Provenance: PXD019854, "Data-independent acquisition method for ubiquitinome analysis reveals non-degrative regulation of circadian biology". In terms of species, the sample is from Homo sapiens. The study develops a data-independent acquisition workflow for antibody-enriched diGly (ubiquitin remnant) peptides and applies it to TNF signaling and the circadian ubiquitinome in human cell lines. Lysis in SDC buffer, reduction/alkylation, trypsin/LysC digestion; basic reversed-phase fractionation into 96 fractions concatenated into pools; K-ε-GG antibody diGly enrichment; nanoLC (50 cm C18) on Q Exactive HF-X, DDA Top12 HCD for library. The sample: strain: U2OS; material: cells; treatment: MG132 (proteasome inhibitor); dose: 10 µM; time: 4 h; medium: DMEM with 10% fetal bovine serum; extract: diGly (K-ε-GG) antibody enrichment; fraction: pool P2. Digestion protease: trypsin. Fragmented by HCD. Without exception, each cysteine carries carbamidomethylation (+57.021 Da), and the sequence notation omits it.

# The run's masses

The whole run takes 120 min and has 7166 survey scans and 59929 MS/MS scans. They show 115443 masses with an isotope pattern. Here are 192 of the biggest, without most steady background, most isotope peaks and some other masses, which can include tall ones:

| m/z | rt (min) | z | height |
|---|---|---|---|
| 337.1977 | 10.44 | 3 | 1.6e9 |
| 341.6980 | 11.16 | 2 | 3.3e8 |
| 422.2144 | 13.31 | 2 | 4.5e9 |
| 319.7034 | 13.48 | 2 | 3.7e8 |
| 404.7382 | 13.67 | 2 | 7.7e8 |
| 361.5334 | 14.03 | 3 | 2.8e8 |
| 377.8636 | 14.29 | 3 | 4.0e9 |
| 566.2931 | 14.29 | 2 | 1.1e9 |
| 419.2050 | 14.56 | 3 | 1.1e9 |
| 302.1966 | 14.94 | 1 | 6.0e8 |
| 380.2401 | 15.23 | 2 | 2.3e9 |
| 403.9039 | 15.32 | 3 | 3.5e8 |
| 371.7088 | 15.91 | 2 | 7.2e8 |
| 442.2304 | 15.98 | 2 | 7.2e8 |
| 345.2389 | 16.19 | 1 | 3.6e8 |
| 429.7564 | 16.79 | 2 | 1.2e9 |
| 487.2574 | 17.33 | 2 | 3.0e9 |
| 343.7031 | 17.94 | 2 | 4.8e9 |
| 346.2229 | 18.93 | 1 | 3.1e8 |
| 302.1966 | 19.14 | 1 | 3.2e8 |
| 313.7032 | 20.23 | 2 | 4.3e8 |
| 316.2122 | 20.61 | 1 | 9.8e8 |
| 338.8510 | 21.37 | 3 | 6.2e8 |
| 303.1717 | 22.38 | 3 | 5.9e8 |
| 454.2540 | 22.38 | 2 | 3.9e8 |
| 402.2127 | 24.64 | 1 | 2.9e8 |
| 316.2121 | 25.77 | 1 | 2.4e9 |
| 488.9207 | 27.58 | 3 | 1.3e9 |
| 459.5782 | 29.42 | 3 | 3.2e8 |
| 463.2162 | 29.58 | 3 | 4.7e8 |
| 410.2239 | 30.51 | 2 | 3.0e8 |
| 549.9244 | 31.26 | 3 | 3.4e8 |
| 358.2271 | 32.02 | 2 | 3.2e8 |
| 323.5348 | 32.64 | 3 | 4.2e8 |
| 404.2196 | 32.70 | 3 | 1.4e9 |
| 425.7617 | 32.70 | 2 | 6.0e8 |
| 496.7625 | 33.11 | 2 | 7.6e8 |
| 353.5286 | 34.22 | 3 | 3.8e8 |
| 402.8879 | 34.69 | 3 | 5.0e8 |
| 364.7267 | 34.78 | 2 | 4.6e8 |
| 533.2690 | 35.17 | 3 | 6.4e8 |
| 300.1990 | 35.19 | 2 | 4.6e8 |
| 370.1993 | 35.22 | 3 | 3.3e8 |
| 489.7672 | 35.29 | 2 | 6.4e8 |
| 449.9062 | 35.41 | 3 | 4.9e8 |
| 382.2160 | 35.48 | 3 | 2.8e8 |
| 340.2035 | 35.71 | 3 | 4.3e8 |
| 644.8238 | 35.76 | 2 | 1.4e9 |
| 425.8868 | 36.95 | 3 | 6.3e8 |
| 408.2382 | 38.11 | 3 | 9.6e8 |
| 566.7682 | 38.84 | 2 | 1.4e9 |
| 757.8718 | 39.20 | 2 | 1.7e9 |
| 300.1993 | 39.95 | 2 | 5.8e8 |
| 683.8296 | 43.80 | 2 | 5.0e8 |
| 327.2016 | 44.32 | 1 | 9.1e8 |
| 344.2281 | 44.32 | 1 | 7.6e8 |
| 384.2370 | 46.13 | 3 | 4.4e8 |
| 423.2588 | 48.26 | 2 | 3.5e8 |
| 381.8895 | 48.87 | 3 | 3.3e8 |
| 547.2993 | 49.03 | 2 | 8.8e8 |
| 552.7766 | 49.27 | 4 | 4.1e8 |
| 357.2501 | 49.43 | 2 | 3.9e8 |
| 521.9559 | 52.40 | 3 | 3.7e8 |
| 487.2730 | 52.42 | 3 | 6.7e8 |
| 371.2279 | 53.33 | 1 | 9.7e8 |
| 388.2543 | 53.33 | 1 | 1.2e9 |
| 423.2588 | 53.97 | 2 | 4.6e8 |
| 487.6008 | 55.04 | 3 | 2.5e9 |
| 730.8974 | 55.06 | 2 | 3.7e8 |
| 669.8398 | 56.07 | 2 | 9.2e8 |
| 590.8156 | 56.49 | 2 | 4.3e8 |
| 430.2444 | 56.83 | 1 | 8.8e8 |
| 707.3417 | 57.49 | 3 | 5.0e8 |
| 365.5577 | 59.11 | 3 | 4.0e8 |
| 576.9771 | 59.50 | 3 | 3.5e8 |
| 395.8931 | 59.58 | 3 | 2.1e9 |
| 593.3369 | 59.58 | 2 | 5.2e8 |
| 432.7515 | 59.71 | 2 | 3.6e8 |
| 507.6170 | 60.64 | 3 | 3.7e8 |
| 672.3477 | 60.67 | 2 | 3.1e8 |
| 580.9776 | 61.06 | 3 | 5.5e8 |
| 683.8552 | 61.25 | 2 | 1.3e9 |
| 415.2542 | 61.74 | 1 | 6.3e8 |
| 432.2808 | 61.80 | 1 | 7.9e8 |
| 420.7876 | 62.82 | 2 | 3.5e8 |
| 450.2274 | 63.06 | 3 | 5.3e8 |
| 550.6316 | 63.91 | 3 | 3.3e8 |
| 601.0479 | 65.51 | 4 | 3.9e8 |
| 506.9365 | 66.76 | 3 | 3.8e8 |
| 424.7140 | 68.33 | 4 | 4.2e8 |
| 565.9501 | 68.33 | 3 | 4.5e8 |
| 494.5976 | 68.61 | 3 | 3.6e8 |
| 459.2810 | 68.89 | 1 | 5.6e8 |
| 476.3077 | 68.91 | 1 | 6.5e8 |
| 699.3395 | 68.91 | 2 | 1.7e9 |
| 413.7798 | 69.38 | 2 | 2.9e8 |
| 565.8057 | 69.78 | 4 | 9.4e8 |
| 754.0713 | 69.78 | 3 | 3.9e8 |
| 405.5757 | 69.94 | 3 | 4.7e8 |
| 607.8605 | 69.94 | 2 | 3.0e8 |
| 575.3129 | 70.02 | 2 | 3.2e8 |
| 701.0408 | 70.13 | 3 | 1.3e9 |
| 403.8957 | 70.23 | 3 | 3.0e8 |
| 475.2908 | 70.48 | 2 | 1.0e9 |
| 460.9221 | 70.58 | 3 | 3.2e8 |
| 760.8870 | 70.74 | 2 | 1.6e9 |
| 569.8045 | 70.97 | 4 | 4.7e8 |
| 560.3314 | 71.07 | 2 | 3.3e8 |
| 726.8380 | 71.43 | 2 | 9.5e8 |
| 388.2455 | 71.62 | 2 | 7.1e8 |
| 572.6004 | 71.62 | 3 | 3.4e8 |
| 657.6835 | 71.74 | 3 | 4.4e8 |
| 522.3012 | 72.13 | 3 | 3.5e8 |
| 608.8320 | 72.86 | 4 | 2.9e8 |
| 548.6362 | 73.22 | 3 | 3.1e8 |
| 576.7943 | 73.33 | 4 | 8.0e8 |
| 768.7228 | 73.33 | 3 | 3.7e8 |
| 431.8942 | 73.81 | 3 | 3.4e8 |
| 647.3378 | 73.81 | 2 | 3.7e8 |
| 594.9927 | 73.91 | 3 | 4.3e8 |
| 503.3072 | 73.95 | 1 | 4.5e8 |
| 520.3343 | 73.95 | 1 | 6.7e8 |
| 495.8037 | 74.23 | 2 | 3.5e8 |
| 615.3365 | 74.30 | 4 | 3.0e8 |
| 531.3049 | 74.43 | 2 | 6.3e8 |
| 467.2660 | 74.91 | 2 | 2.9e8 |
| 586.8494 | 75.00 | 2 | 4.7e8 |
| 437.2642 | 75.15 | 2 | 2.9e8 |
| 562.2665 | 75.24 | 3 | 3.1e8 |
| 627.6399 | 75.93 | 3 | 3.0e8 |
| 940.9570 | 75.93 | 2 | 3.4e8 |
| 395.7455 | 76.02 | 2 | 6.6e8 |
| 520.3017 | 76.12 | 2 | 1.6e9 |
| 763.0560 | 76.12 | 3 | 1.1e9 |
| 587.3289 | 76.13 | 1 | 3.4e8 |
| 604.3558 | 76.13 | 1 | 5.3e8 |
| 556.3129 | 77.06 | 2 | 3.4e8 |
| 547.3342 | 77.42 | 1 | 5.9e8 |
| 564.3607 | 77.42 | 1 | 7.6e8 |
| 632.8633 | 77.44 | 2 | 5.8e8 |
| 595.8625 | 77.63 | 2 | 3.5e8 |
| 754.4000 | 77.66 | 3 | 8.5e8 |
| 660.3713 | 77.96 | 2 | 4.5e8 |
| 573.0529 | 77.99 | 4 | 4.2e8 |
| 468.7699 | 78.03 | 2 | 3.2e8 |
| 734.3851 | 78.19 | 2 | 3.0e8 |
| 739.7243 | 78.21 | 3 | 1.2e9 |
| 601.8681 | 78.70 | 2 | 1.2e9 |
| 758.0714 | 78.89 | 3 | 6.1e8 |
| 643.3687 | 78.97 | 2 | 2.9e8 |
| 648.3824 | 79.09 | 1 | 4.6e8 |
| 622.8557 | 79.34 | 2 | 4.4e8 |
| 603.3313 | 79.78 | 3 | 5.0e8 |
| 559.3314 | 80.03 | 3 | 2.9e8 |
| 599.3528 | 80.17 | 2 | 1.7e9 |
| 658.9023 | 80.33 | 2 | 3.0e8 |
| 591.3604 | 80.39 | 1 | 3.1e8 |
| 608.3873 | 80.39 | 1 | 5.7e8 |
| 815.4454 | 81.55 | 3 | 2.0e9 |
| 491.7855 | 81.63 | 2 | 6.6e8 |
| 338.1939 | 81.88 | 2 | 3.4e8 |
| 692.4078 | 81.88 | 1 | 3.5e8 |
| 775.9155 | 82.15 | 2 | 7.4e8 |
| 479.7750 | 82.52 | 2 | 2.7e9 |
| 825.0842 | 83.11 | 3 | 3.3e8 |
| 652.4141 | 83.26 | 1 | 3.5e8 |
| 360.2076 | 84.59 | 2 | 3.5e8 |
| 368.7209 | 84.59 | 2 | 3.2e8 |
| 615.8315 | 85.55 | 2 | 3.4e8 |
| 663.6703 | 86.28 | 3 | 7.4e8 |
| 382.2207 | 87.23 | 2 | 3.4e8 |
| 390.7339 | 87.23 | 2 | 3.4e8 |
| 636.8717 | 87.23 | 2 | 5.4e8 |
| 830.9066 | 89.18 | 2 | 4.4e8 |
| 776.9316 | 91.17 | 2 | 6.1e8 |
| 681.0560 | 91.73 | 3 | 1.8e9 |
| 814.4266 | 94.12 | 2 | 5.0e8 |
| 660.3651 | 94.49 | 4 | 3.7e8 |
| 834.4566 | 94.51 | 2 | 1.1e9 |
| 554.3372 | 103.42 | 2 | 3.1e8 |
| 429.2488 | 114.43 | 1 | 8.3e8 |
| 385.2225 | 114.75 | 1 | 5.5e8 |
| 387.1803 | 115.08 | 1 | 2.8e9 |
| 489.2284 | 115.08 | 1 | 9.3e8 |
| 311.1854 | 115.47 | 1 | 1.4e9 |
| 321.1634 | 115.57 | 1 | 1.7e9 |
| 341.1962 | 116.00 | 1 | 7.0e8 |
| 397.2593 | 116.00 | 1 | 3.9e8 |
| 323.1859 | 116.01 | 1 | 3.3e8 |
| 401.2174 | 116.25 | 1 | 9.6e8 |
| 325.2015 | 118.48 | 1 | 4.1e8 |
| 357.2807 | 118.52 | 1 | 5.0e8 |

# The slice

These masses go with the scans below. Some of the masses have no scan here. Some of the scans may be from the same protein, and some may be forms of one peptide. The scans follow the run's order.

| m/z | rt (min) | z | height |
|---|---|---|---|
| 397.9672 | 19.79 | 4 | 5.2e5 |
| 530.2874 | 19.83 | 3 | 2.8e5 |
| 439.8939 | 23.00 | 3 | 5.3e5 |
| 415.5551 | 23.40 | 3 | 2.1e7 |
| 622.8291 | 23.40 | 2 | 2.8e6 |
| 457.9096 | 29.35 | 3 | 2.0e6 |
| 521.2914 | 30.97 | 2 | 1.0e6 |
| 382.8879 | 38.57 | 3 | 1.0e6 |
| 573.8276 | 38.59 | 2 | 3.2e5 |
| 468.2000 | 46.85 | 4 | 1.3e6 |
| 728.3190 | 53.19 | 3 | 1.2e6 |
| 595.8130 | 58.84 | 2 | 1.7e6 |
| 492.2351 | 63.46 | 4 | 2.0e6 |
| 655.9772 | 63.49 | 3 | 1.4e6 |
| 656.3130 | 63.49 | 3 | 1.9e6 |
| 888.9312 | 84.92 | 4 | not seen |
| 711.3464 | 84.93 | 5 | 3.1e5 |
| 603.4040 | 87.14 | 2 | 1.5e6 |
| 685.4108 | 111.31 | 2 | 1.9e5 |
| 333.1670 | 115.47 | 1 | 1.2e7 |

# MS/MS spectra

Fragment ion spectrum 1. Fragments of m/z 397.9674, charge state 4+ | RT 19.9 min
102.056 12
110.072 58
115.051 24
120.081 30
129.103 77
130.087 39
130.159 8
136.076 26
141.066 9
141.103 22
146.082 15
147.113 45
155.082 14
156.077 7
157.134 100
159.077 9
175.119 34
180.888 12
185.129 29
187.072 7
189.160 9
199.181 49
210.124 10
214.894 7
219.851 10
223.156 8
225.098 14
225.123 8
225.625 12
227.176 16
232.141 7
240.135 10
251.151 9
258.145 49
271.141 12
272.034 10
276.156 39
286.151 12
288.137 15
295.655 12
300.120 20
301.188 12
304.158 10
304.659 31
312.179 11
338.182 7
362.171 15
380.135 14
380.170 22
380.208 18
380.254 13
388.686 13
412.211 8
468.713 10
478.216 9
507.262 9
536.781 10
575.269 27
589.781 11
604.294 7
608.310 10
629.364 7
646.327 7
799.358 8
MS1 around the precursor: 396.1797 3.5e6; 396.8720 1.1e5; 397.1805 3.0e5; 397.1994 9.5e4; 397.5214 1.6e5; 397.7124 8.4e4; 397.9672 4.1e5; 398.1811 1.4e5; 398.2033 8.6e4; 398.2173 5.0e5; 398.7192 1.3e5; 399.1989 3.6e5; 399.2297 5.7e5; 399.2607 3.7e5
Peptide: ALLLK(+114.04)HSHPSDEK, 99%
Interpreted peaks:
y1 147.11
y2 276.16
y4 478.22
y5 575.27
y5++ 288.14
y7 799.36
y8++ 468.71
y9++ 589.78
y10++ 646.33
y12++++ 380.21
b2 185.13
y1-H2O 129.10
y1-NH3 130.09
y2-H2O 258.15
a2 157.13
int(PSD) 300.12
int(K(+114.04)HSH) 604.29
immonium E 102.06
immonium H 110.07

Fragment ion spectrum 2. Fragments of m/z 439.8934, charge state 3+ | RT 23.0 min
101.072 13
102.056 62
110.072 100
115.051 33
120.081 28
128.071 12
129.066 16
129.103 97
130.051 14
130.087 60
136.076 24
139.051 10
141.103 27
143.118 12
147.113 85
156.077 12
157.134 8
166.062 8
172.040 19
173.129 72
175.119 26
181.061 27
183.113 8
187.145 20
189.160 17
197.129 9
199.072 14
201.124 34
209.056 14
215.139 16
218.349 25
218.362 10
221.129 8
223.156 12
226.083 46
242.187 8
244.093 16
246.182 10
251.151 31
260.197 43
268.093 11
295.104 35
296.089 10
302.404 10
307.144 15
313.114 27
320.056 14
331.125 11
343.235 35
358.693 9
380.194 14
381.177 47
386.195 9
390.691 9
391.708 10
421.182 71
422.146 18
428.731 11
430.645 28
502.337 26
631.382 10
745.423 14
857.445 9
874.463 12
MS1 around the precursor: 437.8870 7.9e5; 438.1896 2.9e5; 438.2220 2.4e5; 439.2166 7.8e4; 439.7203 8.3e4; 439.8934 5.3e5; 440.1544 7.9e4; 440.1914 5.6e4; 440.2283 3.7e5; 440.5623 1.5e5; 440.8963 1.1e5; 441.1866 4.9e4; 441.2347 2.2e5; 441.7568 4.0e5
Peptide: ENSLENEK(+114.04)LK, 99%
Interpreted peaks:
y1 147.11
y2 260.20
y3 502.34
y4 631.38
y5 745.42
y6 874.46
b2 244.09
b3 331.13
y1-H2O 129.10
y1-NH3 130.09
y2-H2O 242.19
y6-NH3 857.45
y6-H2O++ 428.73
b2-H2O 226.08
b3-H2O 313.11
a1 102.06

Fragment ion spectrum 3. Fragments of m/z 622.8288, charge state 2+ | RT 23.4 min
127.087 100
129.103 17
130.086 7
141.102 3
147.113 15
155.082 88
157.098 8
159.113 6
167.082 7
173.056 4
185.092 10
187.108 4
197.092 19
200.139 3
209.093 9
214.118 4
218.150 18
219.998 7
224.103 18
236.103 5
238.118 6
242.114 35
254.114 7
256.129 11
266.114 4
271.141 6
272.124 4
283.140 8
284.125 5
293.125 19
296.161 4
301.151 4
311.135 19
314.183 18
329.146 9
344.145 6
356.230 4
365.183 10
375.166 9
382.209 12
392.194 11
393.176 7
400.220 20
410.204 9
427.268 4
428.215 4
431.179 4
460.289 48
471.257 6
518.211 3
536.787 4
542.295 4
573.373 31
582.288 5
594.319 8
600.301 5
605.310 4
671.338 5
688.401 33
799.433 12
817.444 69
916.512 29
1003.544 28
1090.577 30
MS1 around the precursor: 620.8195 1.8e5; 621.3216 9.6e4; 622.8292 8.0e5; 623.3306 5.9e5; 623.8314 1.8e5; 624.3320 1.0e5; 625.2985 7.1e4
Peptide: GPSSVEDIK(+114.04)AK, 99%
Interpreted peaks:
y1 147.11
y2 218.15
y3 460.29
y4 573.37
y5 688.40
y6 817.44
y7 916.51
y8 1003.54
y9 1090.58
y10++ 594.32
b2 155.08
b3 242.11
b4 329.15
b5 428.22
y1-H2O 129.10
y1-NH3 130.09
y2-H2O 200.14
y6-H2O 799.43
y6-H2O++ 400.22
y9-H2O++ 536.79
b3-H2O 224.10
b4-H2O 311.14
b5-H2O 410.20
a2 127.09
a3 214.12
a4 301.15
int(PS-CO) 157.10
int(SV-CO) 159.11
int(PS-H2O) 167.08
int(PS) 185.09
int(SV) 187.11
int(PSS-H2O) 254.11
int(PSS) 272.12
int(K(+114.04)A) 314.18
int(VED) 344.15
int(IK(+114.04)) 356.23
int(IK(+114.04)A) 427.27
int(SVED) 431.18
int(DIK(+114.04)) 471.26
int(DIK(+114.04)A) 542.30
int(EDIK(+114.04)) 600.30

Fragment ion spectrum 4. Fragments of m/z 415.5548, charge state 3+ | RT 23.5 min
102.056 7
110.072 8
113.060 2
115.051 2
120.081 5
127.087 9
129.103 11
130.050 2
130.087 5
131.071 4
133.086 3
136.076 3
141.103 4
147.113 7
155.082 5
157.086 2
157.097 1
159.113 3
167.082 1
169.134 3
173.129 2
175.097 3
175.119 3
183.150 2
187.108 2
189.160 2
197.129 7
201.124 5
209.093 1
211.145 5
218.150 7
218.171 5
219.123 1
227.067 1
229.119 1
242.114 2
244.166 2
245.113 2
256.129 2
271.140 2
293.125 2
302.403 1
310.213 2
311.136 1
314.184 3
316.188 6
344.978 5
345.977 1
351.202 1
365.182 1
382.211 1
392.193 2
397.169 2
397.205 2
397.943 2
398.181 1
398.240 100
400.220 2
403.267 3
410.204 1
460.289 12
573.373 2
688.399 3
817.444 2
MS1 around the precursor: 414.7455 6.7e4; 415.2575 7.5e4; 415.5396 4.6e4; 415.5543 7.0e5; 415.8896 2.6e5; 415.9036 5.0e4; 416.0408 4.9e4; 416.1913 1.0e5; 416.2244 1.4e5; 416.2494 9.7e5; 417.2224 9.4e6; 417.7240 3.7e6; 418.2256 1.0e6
The same neutral mass as scan 3, in a different charge state and at about the same time. Recurring here: that scan's b2, b3, y1, y2, y3, y4, y5 and y6.
Peptide: GPSSVEDIK(+114.04)AK, 99%
Interpreted peaks:
y1 147.11
y2 218.15
y3 460.29
y4 573.37
y5 688.40
y6 817.44
b2 155.08
b3 242.11
y1-H2O 129.10
y1-NH3 130.09
y2-NH3 201.12
y6-H2O++ 400.22
b4-H2O 311.14
b5-H2O 410.20
a2 127.09
immonium E 102.06

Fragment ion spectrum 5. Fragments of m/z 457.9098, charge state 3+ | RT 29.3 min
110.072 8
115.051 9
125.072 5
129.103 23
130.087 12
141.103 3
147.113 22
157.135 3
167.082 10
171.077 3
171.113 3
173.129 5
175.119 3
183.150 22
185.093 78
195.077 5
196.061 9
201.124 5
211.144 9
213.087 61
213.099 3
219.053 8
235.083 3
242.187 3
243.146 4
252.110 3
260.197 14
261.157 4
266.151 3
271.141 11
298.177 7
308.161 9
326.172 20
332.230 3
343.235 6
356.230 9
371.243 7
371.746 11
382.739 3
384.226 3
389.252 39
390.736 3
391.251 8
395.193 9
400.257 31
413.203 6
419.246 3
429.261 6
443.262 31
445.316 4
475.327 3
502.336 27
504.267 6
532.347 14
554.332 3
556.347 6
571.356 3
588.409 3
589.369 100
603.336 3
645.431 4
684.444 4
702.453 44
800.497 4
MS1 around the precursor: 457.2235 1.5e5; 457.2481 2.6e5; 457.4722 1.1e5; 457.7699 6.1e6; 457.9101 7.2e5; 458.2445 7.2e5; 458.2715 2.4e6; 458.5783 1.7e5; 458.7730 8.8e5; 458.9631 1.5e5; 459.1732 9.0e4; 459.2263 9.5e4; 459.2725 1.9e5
Peptide: TPK(+114.04)GPSSVEDIK, 90%
Interpreted peaks:
y1 147.11
y2 260.20
y4 504.27
y5 603.34
y1-H2O 129.10
y1-NH3 130.09
y2-H2O 242.19
a2 171.11

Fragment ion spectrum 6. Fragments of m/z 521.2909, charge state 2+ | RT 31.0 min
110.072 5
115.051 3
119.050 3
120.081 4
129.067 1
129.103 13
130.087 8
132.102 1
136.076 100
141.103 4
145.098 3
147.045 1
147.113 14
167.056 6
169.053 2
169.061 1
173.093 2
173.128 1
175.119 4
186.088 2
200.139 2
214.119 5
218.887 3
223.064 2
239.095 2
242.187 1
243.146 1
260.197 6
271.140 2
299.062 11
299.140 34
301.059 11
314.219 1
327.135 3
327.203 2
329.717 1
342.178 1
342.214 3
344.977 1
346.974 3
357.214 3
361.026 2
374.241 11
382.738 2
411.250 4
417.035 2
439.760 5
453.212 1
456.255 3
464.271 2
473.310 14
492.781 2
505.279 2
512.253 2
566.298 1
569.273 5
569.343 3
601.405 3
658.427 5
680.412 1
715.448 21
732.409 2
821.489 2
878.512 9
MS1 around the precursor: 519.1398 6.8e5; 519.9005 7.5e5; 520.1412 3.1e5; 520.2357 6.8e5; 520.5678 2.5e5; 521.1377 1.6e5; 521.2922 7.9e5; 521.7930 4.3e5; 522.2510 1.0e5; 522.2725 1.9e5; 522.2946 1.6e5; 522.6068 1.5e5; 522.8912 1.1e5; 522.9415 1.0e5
Peptide: YYK(+114.04)VNLK, 99%
Interpreted peaks:
y1 147.11
y2 260.20
y3 374.24
y4 473.31
y5 715.45
y6 878.51
y6++ 439.76
b2 327.14
b3 569.27
y1-H2O 129.10
y1-NH3 130.09
y2-H2O 242.19
y3-NH3 357.21
a2 299.14
int(VN) 214.12
int(K(+114.04)V-CO) 314.22
int(VNL) 327.20
int(K(+114.04)V) 342.21
int(K(+114.04)VN) 456.26
int(YK(+114.04)V) 505.28
int(K(+114.04)VNL) 569.34
immonium Y 136.08

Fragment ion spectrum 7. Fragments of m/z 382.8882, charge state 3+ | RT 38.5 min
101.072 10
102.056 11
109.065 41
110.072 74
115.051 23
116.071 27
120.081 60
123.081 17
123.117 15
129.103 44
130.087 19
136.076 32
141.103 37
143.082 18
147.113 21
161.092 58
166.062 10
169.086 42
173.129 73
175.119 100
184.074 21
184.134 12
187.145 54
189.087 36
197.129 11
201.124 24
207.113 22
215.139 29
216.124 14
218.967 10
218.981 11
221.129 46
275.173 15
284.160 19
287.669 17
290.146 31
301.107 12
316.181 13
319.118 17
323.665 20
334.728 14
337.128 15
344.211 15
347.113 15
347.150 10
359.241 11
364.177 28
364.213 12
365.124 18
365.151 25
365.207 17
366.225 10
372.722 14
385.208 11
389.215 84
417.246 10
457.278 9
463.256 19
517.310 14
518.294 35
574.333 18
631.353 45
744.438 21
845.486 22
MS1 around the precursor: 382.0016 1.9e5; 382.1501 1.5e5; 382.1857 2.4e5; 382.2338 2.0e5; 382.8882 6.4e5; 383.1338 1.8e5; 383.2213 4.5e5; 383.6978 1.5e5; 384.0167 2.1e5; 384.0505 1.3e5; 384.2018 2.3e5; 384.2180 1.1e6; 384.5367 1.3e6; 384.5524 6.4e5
Peptide: TSLTLK(+114.04)VDR, 99%
Interpreted peaks:
y1 175.12
y2 290.15
y3 389.22
y4 631.35
y4++ 316.18
y5 744.44
y5++ 372.72
y6 845.49
b2 189.09
y5-NH3++ 364.21
b3-H2O 284.16
b4-H2O 385.21
a2 161.09
int(TLK(+114.04)) 457.28

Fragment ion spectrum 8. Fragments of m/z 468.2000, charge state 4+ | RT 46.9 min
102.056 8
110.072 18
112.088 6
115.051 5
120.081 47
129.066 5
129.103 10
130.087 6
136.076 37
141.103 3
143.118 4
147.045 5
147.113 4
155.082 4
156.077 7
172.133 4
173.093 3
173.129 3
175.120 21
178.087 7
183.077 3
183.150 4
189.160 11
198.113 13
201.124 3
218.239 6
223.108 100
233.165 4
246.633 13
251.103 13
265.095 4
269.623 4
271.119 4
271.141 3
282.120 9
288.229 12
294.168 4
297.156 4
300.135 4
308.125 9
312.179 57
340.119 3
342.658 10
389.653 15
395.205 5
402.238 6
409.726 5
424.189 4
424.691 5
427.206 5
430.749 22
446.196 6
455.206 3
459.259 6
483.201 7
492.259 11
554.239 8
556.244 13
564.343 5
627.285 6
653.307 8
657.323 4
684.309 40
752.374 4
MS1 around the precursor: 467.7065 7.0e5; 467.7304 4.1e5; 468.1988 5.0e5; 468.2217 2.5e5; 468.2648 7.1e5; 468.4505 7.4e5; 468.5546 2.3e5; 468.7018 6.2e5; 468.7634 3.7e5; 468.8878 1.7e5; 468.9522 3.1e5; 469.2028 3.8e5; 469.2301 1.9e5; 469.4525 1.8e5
Peptide: none found
Several fragments fit a peptide of similar m/z: SYGAEDHR/2 at m/z 467.71, with y1 175.12, b2 251.10, b3 308.13, y2 312.18, y3 427.21, y4 556.24, y5 627.29, y6 684.31

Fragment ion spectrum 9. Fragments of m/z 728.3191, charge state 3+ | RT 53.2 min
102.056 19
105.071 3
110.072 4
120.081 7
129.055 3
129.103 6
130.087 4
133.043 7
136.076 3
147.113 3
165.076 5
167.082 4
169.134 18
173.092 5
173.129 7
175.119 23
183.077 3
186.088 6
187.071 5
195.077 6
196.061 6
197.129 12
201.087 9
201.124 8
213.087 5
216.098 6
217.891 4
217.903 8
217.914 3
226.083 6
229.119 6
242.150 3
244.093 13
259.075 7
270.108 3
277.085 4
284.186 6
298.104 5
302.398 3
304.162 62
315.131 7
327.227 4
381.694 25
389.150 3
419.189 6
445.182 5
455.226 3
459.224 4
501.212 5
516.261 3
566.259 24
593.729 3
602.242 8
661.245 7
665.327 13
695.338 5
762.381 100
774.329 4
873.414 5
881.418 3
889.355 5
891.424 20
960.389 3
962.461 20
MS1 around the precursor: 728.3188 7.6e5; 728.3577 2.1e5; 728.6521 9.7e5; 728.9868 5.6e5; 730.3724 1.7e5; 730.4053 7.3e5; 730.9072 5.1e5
Peptide: EM(+15.99)K(+114.04)CLDANEAEPVFDER, 99%
Interpreted peaks:
y1 175.12
y2 304.16
y3 419.19
y4 566.26
y5 665.33
y6 762.38
y6++ 381.69
y7 891.42
y8 962.46
b2 277.09
y7-H2O 873.41
b2-CH4SO 213.09
b2-H2O 259.08
b3-CH4SO 455.23
b3-H2O 501.21
b4-H2O 661.25
b5-H2O 774.33
b6-H2O 889.36
b6-H2O++ 445.18
b7-H2O 960.39
b9-H2O++ 602.24
a1 102.06
int(PV-CO) 169.13
int(EA-CO) 173.09
int(EA-H2O) 183.08
int(AN) 186.09
int(DA) 187.07
int(PV) 197.13
int(EA) 201.09
int(LD-CO) 201.12
int(NE-CO) 216.10
int(NE-H2O) 226.08
int(LD) 229.12
int(NE) 244.09
int(ANE) 315.13
int(CLD) 389.15
int(PVFD) 459.22
int(K(+114.04)CL) 516.26
immonium F 120.08
immonium C(cam) 133.04

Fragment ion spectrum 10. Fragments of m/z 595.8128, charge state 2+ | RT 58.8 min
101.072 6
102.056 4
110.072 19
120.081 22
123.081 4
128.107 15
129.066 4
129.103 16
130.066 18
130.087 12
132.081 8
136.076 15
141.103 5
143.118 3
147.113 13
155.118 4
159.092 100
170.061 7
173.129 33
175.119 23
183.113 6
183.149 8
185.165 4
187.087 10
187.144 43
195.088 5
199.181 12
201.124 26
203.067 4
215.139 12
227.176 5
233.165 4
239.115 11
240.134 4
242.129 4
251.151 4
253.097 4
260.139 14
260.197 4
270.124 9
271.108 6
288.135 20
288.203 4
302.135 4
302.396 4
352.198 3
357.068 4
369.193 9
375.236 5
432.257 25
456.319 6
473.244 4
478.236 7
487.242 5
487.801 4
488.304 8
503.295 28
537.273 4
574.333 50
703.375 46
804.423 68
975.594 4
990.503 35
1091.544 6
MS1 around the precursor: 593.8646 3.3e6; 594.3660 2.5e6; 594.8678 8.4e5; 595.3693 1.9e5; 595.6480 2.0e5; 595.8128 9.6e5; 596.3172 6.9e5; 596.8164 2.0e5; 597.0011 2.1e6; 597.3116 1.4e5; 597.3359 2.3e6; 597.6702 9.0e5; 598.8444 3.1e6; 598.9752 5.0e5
Peptide: VTWTEAAGSIR, 99%
Interpreted peaks:
y1 175.12
y2 288.20
y3 375.24
y4 432.26
y5 503.30
y6 574.33
y7 703.38
y8 804.42
y9 990.50
y10 1091.54
b2 201.12
y9-NH3++ 487.24
y10-H2O++ 537.27
b2-H2O 183.11
b3-H2O 369.19
a2 173.13
int(AG-CO) 101.07
int(AG) 129.07
int(TW-CO) 260.14
int(TW-H2O) 270.12
int(TW) 288.14
int(TEA) 302.14
immonium E 102.06
immonium W 159.09

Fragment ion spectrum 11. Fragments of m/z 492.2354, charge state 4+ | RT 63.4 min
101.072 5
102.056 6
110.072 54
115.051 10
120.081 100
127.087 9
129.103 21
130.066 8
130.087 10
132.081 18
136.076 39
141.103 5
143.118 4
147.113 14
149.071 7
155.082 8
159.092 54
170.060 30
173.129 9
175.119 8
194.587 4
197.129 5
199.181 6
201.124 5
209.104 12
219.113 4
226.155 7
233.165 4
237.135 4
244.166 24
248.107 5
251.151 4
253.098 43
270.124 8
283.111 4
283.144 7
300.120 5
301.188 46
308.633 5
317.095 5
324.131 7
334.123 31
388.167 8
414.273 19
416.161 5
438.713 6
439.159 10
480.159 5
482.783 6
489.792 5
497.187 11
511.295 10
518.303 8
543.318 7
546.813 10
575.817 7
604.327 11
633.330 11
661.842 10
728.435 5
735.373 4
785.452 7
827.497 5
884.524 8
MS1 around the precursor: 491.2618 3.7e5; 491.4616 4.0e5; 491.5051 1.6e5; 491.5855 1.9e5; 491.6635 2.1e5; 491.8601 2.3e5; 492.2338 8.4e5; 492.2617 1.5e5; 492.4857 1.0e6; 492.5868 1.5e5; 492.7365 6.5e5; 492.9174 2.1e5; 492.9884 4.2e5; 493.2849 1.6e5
Peptide: WM(+15.99)YFDDAHVK(+114.04)EIGPK, 99%
Interpreted peaks:
y1 147.11
y2 244.17
y3 301.19
y4 414.27
y5 543.32
y6 785.45
y7 884.52
y8++ 511.30
y9++ 546.81
y10++ 604.33
y11++ 661.84
y12++ 735.37
b2 334.12
b3 497.19
y1-H2O 129.10
y1-NH3 130.09
y2-H2O 226.16
b2-CH4SO 270.12
int(GP-CO) 127.09
int(GP) 155.08
int(AH) 209.10
int(HV) 237.14
int(DAH) 324.13
int(DDAH) 439.16
immonium E 102.06
immonium H 110.07
immonium F 120.08
immonium Y 136.08
immonium W 159.09

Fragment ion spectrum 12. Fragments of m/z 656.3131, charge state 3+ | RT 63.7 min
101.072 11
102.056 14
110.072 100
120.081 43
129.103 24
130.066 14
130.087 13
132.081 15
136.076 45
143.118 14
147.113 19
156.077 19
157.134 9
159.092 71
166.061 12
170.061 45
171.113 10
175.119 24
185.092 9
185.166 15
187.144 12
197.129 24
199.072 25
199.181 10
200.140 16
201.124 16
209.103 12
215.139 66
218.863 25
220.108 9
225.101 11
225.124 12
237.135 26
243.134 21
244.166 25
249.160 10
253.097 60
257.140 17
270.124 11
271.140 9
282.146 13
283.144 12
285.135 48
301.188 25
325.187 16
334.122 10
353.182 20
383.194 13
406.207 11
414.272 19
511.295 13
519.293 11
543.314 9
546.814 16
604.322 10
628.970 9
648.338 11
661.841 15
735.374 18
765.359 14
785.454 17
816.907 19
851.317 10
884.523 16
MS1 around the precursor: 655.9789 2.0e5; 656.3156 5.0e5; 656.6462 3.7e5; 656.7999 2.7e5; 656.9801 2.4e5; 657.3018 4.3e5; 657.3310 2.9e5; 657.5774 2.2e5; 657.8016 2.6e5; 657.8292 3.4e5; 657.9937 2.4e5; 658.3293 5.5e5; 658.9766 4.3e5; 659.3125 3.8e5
Peptide: WM(+15.99)YFDDAHVK(+114.04)EIGPK selected as M+1, 95%
Interpreted peaks:
y1 147.11
y2 244.17
y3 301.19
y4 414.27
y5 543.31
y6 785.45
y7 884.52
y8++ 511.30
y9++ 546.81
y10++ 604.32
y11++ 661.84
y12++ 735.37
y13++ 816.91
b2 334.12
y1-H2O 129.10
y1-NH3 130.09
b2-CH4SO 270.12
immonium E 102.06
immonium H 110.07
immonium F 120.08
immonium Y 136.08
immonium W 159.09

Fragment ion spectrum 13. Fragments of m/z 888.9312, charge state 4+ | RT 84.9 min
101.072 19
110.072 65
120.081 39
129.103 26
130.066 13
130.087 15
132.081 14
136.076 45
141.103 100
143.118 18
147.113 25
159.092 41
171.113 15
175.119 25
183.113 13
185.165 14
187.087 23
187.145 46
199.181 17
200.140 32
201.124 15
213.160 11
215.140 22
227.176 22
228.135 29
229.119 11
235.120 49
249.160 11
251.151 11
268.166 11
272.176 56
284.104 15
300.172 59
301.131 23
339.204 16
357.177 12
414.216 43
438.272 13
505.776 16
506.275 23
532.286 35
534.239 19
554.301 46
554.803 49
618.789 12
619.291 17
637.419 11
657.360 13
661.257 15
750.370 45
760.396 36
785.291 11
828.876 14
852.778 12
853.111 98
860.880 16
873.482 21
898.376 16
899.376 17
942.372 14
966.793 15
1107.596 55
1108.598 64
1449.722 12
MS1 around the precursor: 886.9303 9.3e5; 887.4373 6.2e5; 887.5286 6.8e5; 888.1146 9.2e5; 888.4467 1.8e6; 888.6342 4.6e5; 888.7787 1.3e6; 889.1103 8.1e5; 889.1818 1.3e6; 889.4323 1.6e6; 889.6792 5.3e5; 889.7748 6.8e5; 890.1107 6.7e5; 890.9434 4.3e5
Peptide: IWNLEGVQTAHFVLHSPGM(+15.99)SVCWHPEETFK, 60%
Interpreted peaks:
y1 147.11
y6 750.37
y14++ 860.88
b2 300.17
b3 414.22
y1-H2O 129.10
y1-NH3 130.09
y14-CH4SO++ 828.88
a2 272.18
int(NLE) 357.18
immonium Q 101.07
immonium H 110.07
immonium F 120.08
immonium W 159.09

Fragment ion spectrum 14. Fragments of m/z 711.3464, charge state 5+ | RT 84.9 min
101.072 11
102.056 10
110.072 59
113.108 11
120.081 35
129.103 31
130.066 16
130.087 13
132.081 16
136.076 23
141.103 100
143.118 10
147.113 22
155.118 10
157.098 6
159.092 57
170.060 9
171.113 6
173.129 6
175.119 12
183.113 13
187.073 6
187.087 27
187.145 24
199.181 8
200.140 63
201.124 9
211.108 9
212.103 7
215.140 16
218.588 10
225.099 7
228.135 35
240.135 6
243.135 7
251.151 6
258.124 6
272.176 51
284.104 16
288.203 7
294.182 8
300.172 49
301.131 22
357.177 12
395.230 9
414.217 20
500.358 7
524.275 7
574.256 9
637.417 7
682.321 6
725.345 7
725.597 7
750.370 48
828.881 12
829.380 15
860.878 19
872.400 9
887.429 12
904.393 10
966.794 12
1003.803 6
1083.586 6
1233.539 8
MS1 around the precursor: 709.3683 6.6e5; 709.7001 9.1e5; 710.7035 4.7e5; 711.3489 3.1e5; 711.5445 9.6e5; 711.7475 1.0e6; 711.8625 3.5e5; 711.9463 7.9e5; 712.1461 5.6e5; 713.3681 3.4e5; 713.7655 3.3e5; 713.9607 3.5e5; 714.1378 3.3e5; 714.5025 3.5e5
Peptide: IWNLEGVQTAHFVLHSPGM(+15.99)SVCWHPEETFK, 90%
Interpreted peaks:
y1 147.11
y2 294.18
y3 395.23
y4 524.28
y6 750.37
y7 887.43
y9 1233.54
y14++ 860.88
y14+++ 574.26
y15++ 904.39
b2 300.17
b3 414.22
y1-H2O 129.10
y1-NH3 130.09
y14-CH4SO++ 828.88
y15-CH4SO++ 872.40
a2 272.18
int(NLE) 357.18
immonium Q 101.07
immonium E 102.06
immonium H 110.07
immonium F 120.08
immonium W 159.09
y14-CH4SO++ M+1 829.38

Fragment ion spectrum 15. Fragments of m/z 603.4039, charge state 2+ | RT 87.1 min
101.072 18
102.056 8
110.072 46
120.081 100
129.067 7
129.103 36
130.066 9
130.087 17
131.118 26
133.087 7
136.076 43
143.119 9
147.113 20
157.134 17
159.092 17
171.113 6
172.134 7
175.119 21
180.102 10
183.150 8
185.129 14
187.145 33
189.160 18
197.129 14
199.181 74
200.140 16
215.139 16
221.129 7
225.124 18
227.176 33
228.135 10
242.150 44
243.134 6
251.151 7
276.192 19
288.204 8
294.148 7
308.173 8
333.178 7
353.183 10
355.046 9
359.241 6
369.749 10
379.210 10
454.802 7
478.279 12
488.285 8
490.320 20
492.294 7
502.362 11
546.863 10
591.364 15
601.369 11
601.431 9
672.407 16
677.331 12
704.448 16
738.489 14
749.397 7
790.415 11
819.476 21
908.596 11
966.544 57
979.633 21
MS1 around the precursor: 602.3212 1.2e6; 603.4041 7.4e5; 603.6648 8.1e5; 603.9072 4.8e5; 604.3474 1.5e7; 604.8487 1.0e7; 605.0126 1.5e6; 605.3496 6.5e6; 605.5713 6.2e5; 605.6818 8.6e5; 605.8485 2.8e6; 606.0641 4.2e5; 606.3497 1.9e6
Peptide: none found
Several fragments fit a peptide of similar m/z: IQFFAIEIAR/2 at m/z 604.35, with y1 175.12, b2 242.15, y3 359.24, y4 488.29, y5 601.37, y6 672.41, y7 819.48, y8 966.54

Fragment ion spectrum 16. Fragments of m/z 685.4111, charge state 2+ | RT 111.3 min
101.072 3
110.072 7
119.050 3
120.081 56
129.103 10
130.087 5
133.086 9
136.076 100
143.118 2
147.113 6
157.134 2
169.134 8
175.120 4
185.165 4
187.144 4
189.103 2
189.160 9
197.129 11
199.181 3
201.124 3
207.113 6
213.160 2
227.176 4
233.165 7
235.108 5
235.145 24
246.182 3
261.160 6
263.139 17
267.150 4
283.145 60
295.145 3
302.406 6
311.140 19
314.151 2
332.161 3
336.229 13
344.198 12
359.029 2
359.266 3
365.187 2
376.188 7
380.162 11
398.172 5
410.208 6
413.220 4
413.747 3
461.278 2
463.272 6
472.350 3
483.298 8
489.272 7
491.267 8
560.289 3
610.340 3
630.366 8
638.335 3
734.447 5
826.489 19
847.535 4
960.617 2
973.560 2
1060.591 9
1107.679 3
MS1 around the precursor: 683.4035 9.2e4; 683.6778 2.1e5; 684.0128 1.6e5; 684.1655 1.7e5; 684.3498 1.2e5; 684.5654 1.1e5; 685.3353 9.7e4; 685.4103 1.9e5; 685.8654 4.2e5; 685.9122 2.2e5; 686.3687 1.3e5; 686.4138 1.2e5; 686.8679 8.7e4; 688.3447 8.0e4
Peptide: VYFLIFDLLVK, 99%
Interpreted peaks:
y1 147.11
y2 246.18
y3 359.27
y4 472.35
y6 734.45
y7 847.54
y8 960.62
y9 1107.68
b2 263.14
b3 410.21
y1-H2O 129.10
y1-NH3 130.09
a2 235.15
int(LV-CO) 185.17
int(LI-CO) 199.18
int(LV) 213.16
int(LI) 227.18
int(FL-CO) 233.17
int(FL) 261.16
int(YF-CO) 283.15
int(YF) 311.14
int(IFD) 376.19
int(LIFD) 489.27
immonium F 120.08
immonium Y 136.08

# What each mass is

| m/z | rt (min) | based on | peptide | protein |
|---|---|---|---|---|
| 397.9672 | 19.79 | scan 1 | ALLLK(+114.04)HSHPSDEK | SLC4A2 |
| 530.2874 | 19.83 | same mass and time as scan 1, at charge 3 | ALLLK(+114.04)HSHPSDEK | SLC4A2 |
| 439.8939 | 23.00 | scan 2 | ENSLENEK(+114.04)LK | GLMN |
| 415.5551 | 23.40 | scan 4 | GPSSVEDIK(+114.04)AK | NPM1 |
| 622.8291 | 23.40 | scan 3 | GPSSVEDIK(+114.04)AK | NPM1 |
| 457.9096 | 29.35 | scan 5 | TPK(+114.04)GPSSVEDIK | NPM1 |
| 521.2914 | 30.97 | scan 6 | YYK(+114.04)VNLK | ERO1A (or a close relative) |
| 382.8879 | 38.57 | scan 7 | TSLTLK(+114.04)VDR | USP54 |
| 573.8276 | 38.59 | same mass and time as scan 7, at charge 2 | TSLTLK(+114.04)VDR | USP54 |
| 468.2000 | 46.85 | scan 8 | unknown | - |
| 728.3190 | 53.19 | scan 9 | EM(+15.99)K(+114.04)CLDANEAEPVFDER | SLC4A2 |
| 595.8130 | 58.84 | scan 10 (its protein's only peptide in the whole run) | VTWTEAAGSIR | CRYZL1 (rests on one peptide) |
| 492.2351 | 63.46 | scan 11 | WM(+15.99)YFDDAHVK(+114.04)EIGPK | USP54 |
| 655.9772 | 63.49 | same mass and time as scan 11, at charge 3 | WM(+15.99)YFDDAHVK(+114.04)EIGPK | USP54 |
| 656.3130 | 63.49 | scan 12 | WM(+15.99)YFDDAHVK(+114.04)EIGPK selected as M+1 | USP54 |
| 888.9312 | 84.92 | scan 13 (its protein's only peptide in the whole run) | IWNLEGVQTAHFVLHSPGM(+15.99)SVCWHPEETFK (uncertain) | NUP37, if the peptide is right (rests on one peptide) |
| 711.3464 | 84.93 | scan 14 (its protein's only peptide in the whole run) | IWNLEGVQTAHFVLHSPGM(+15.99)SVCWHPEETFK | NUP37 (rests on one peptide) |
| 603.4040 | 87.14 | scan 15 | unknown | - |
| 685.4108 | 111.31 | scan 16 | VYFLIFDLLVK | GLMN |
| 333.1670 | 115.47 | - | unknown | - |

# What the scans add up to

- Scans 1 and 9: 2 peptides of Anion exchange protein 2 (SLC4A2, P04920). These scans cover residues 422-434 and 1212-1228 of its 1241 residues.
- Scans 2 and 16: 2 peptides of Glomulin (GLMN, Q92990). These scans cover residues 85-95 and 196-205 of its 594 residues.
- Scans 3, 4 and 5: 2 peptides of Nucleophosmin (NPM1, P06748). These scans cover residues 237-250 of its 294 residues.
- Scans 7, 11 and 12: 2 peptides of Ubiquitin carboxyl-terminal hydrolase 54 (USP54, Q70EL1). These scans cover residues 315-329 and 1104-1112 of its 1684 residues.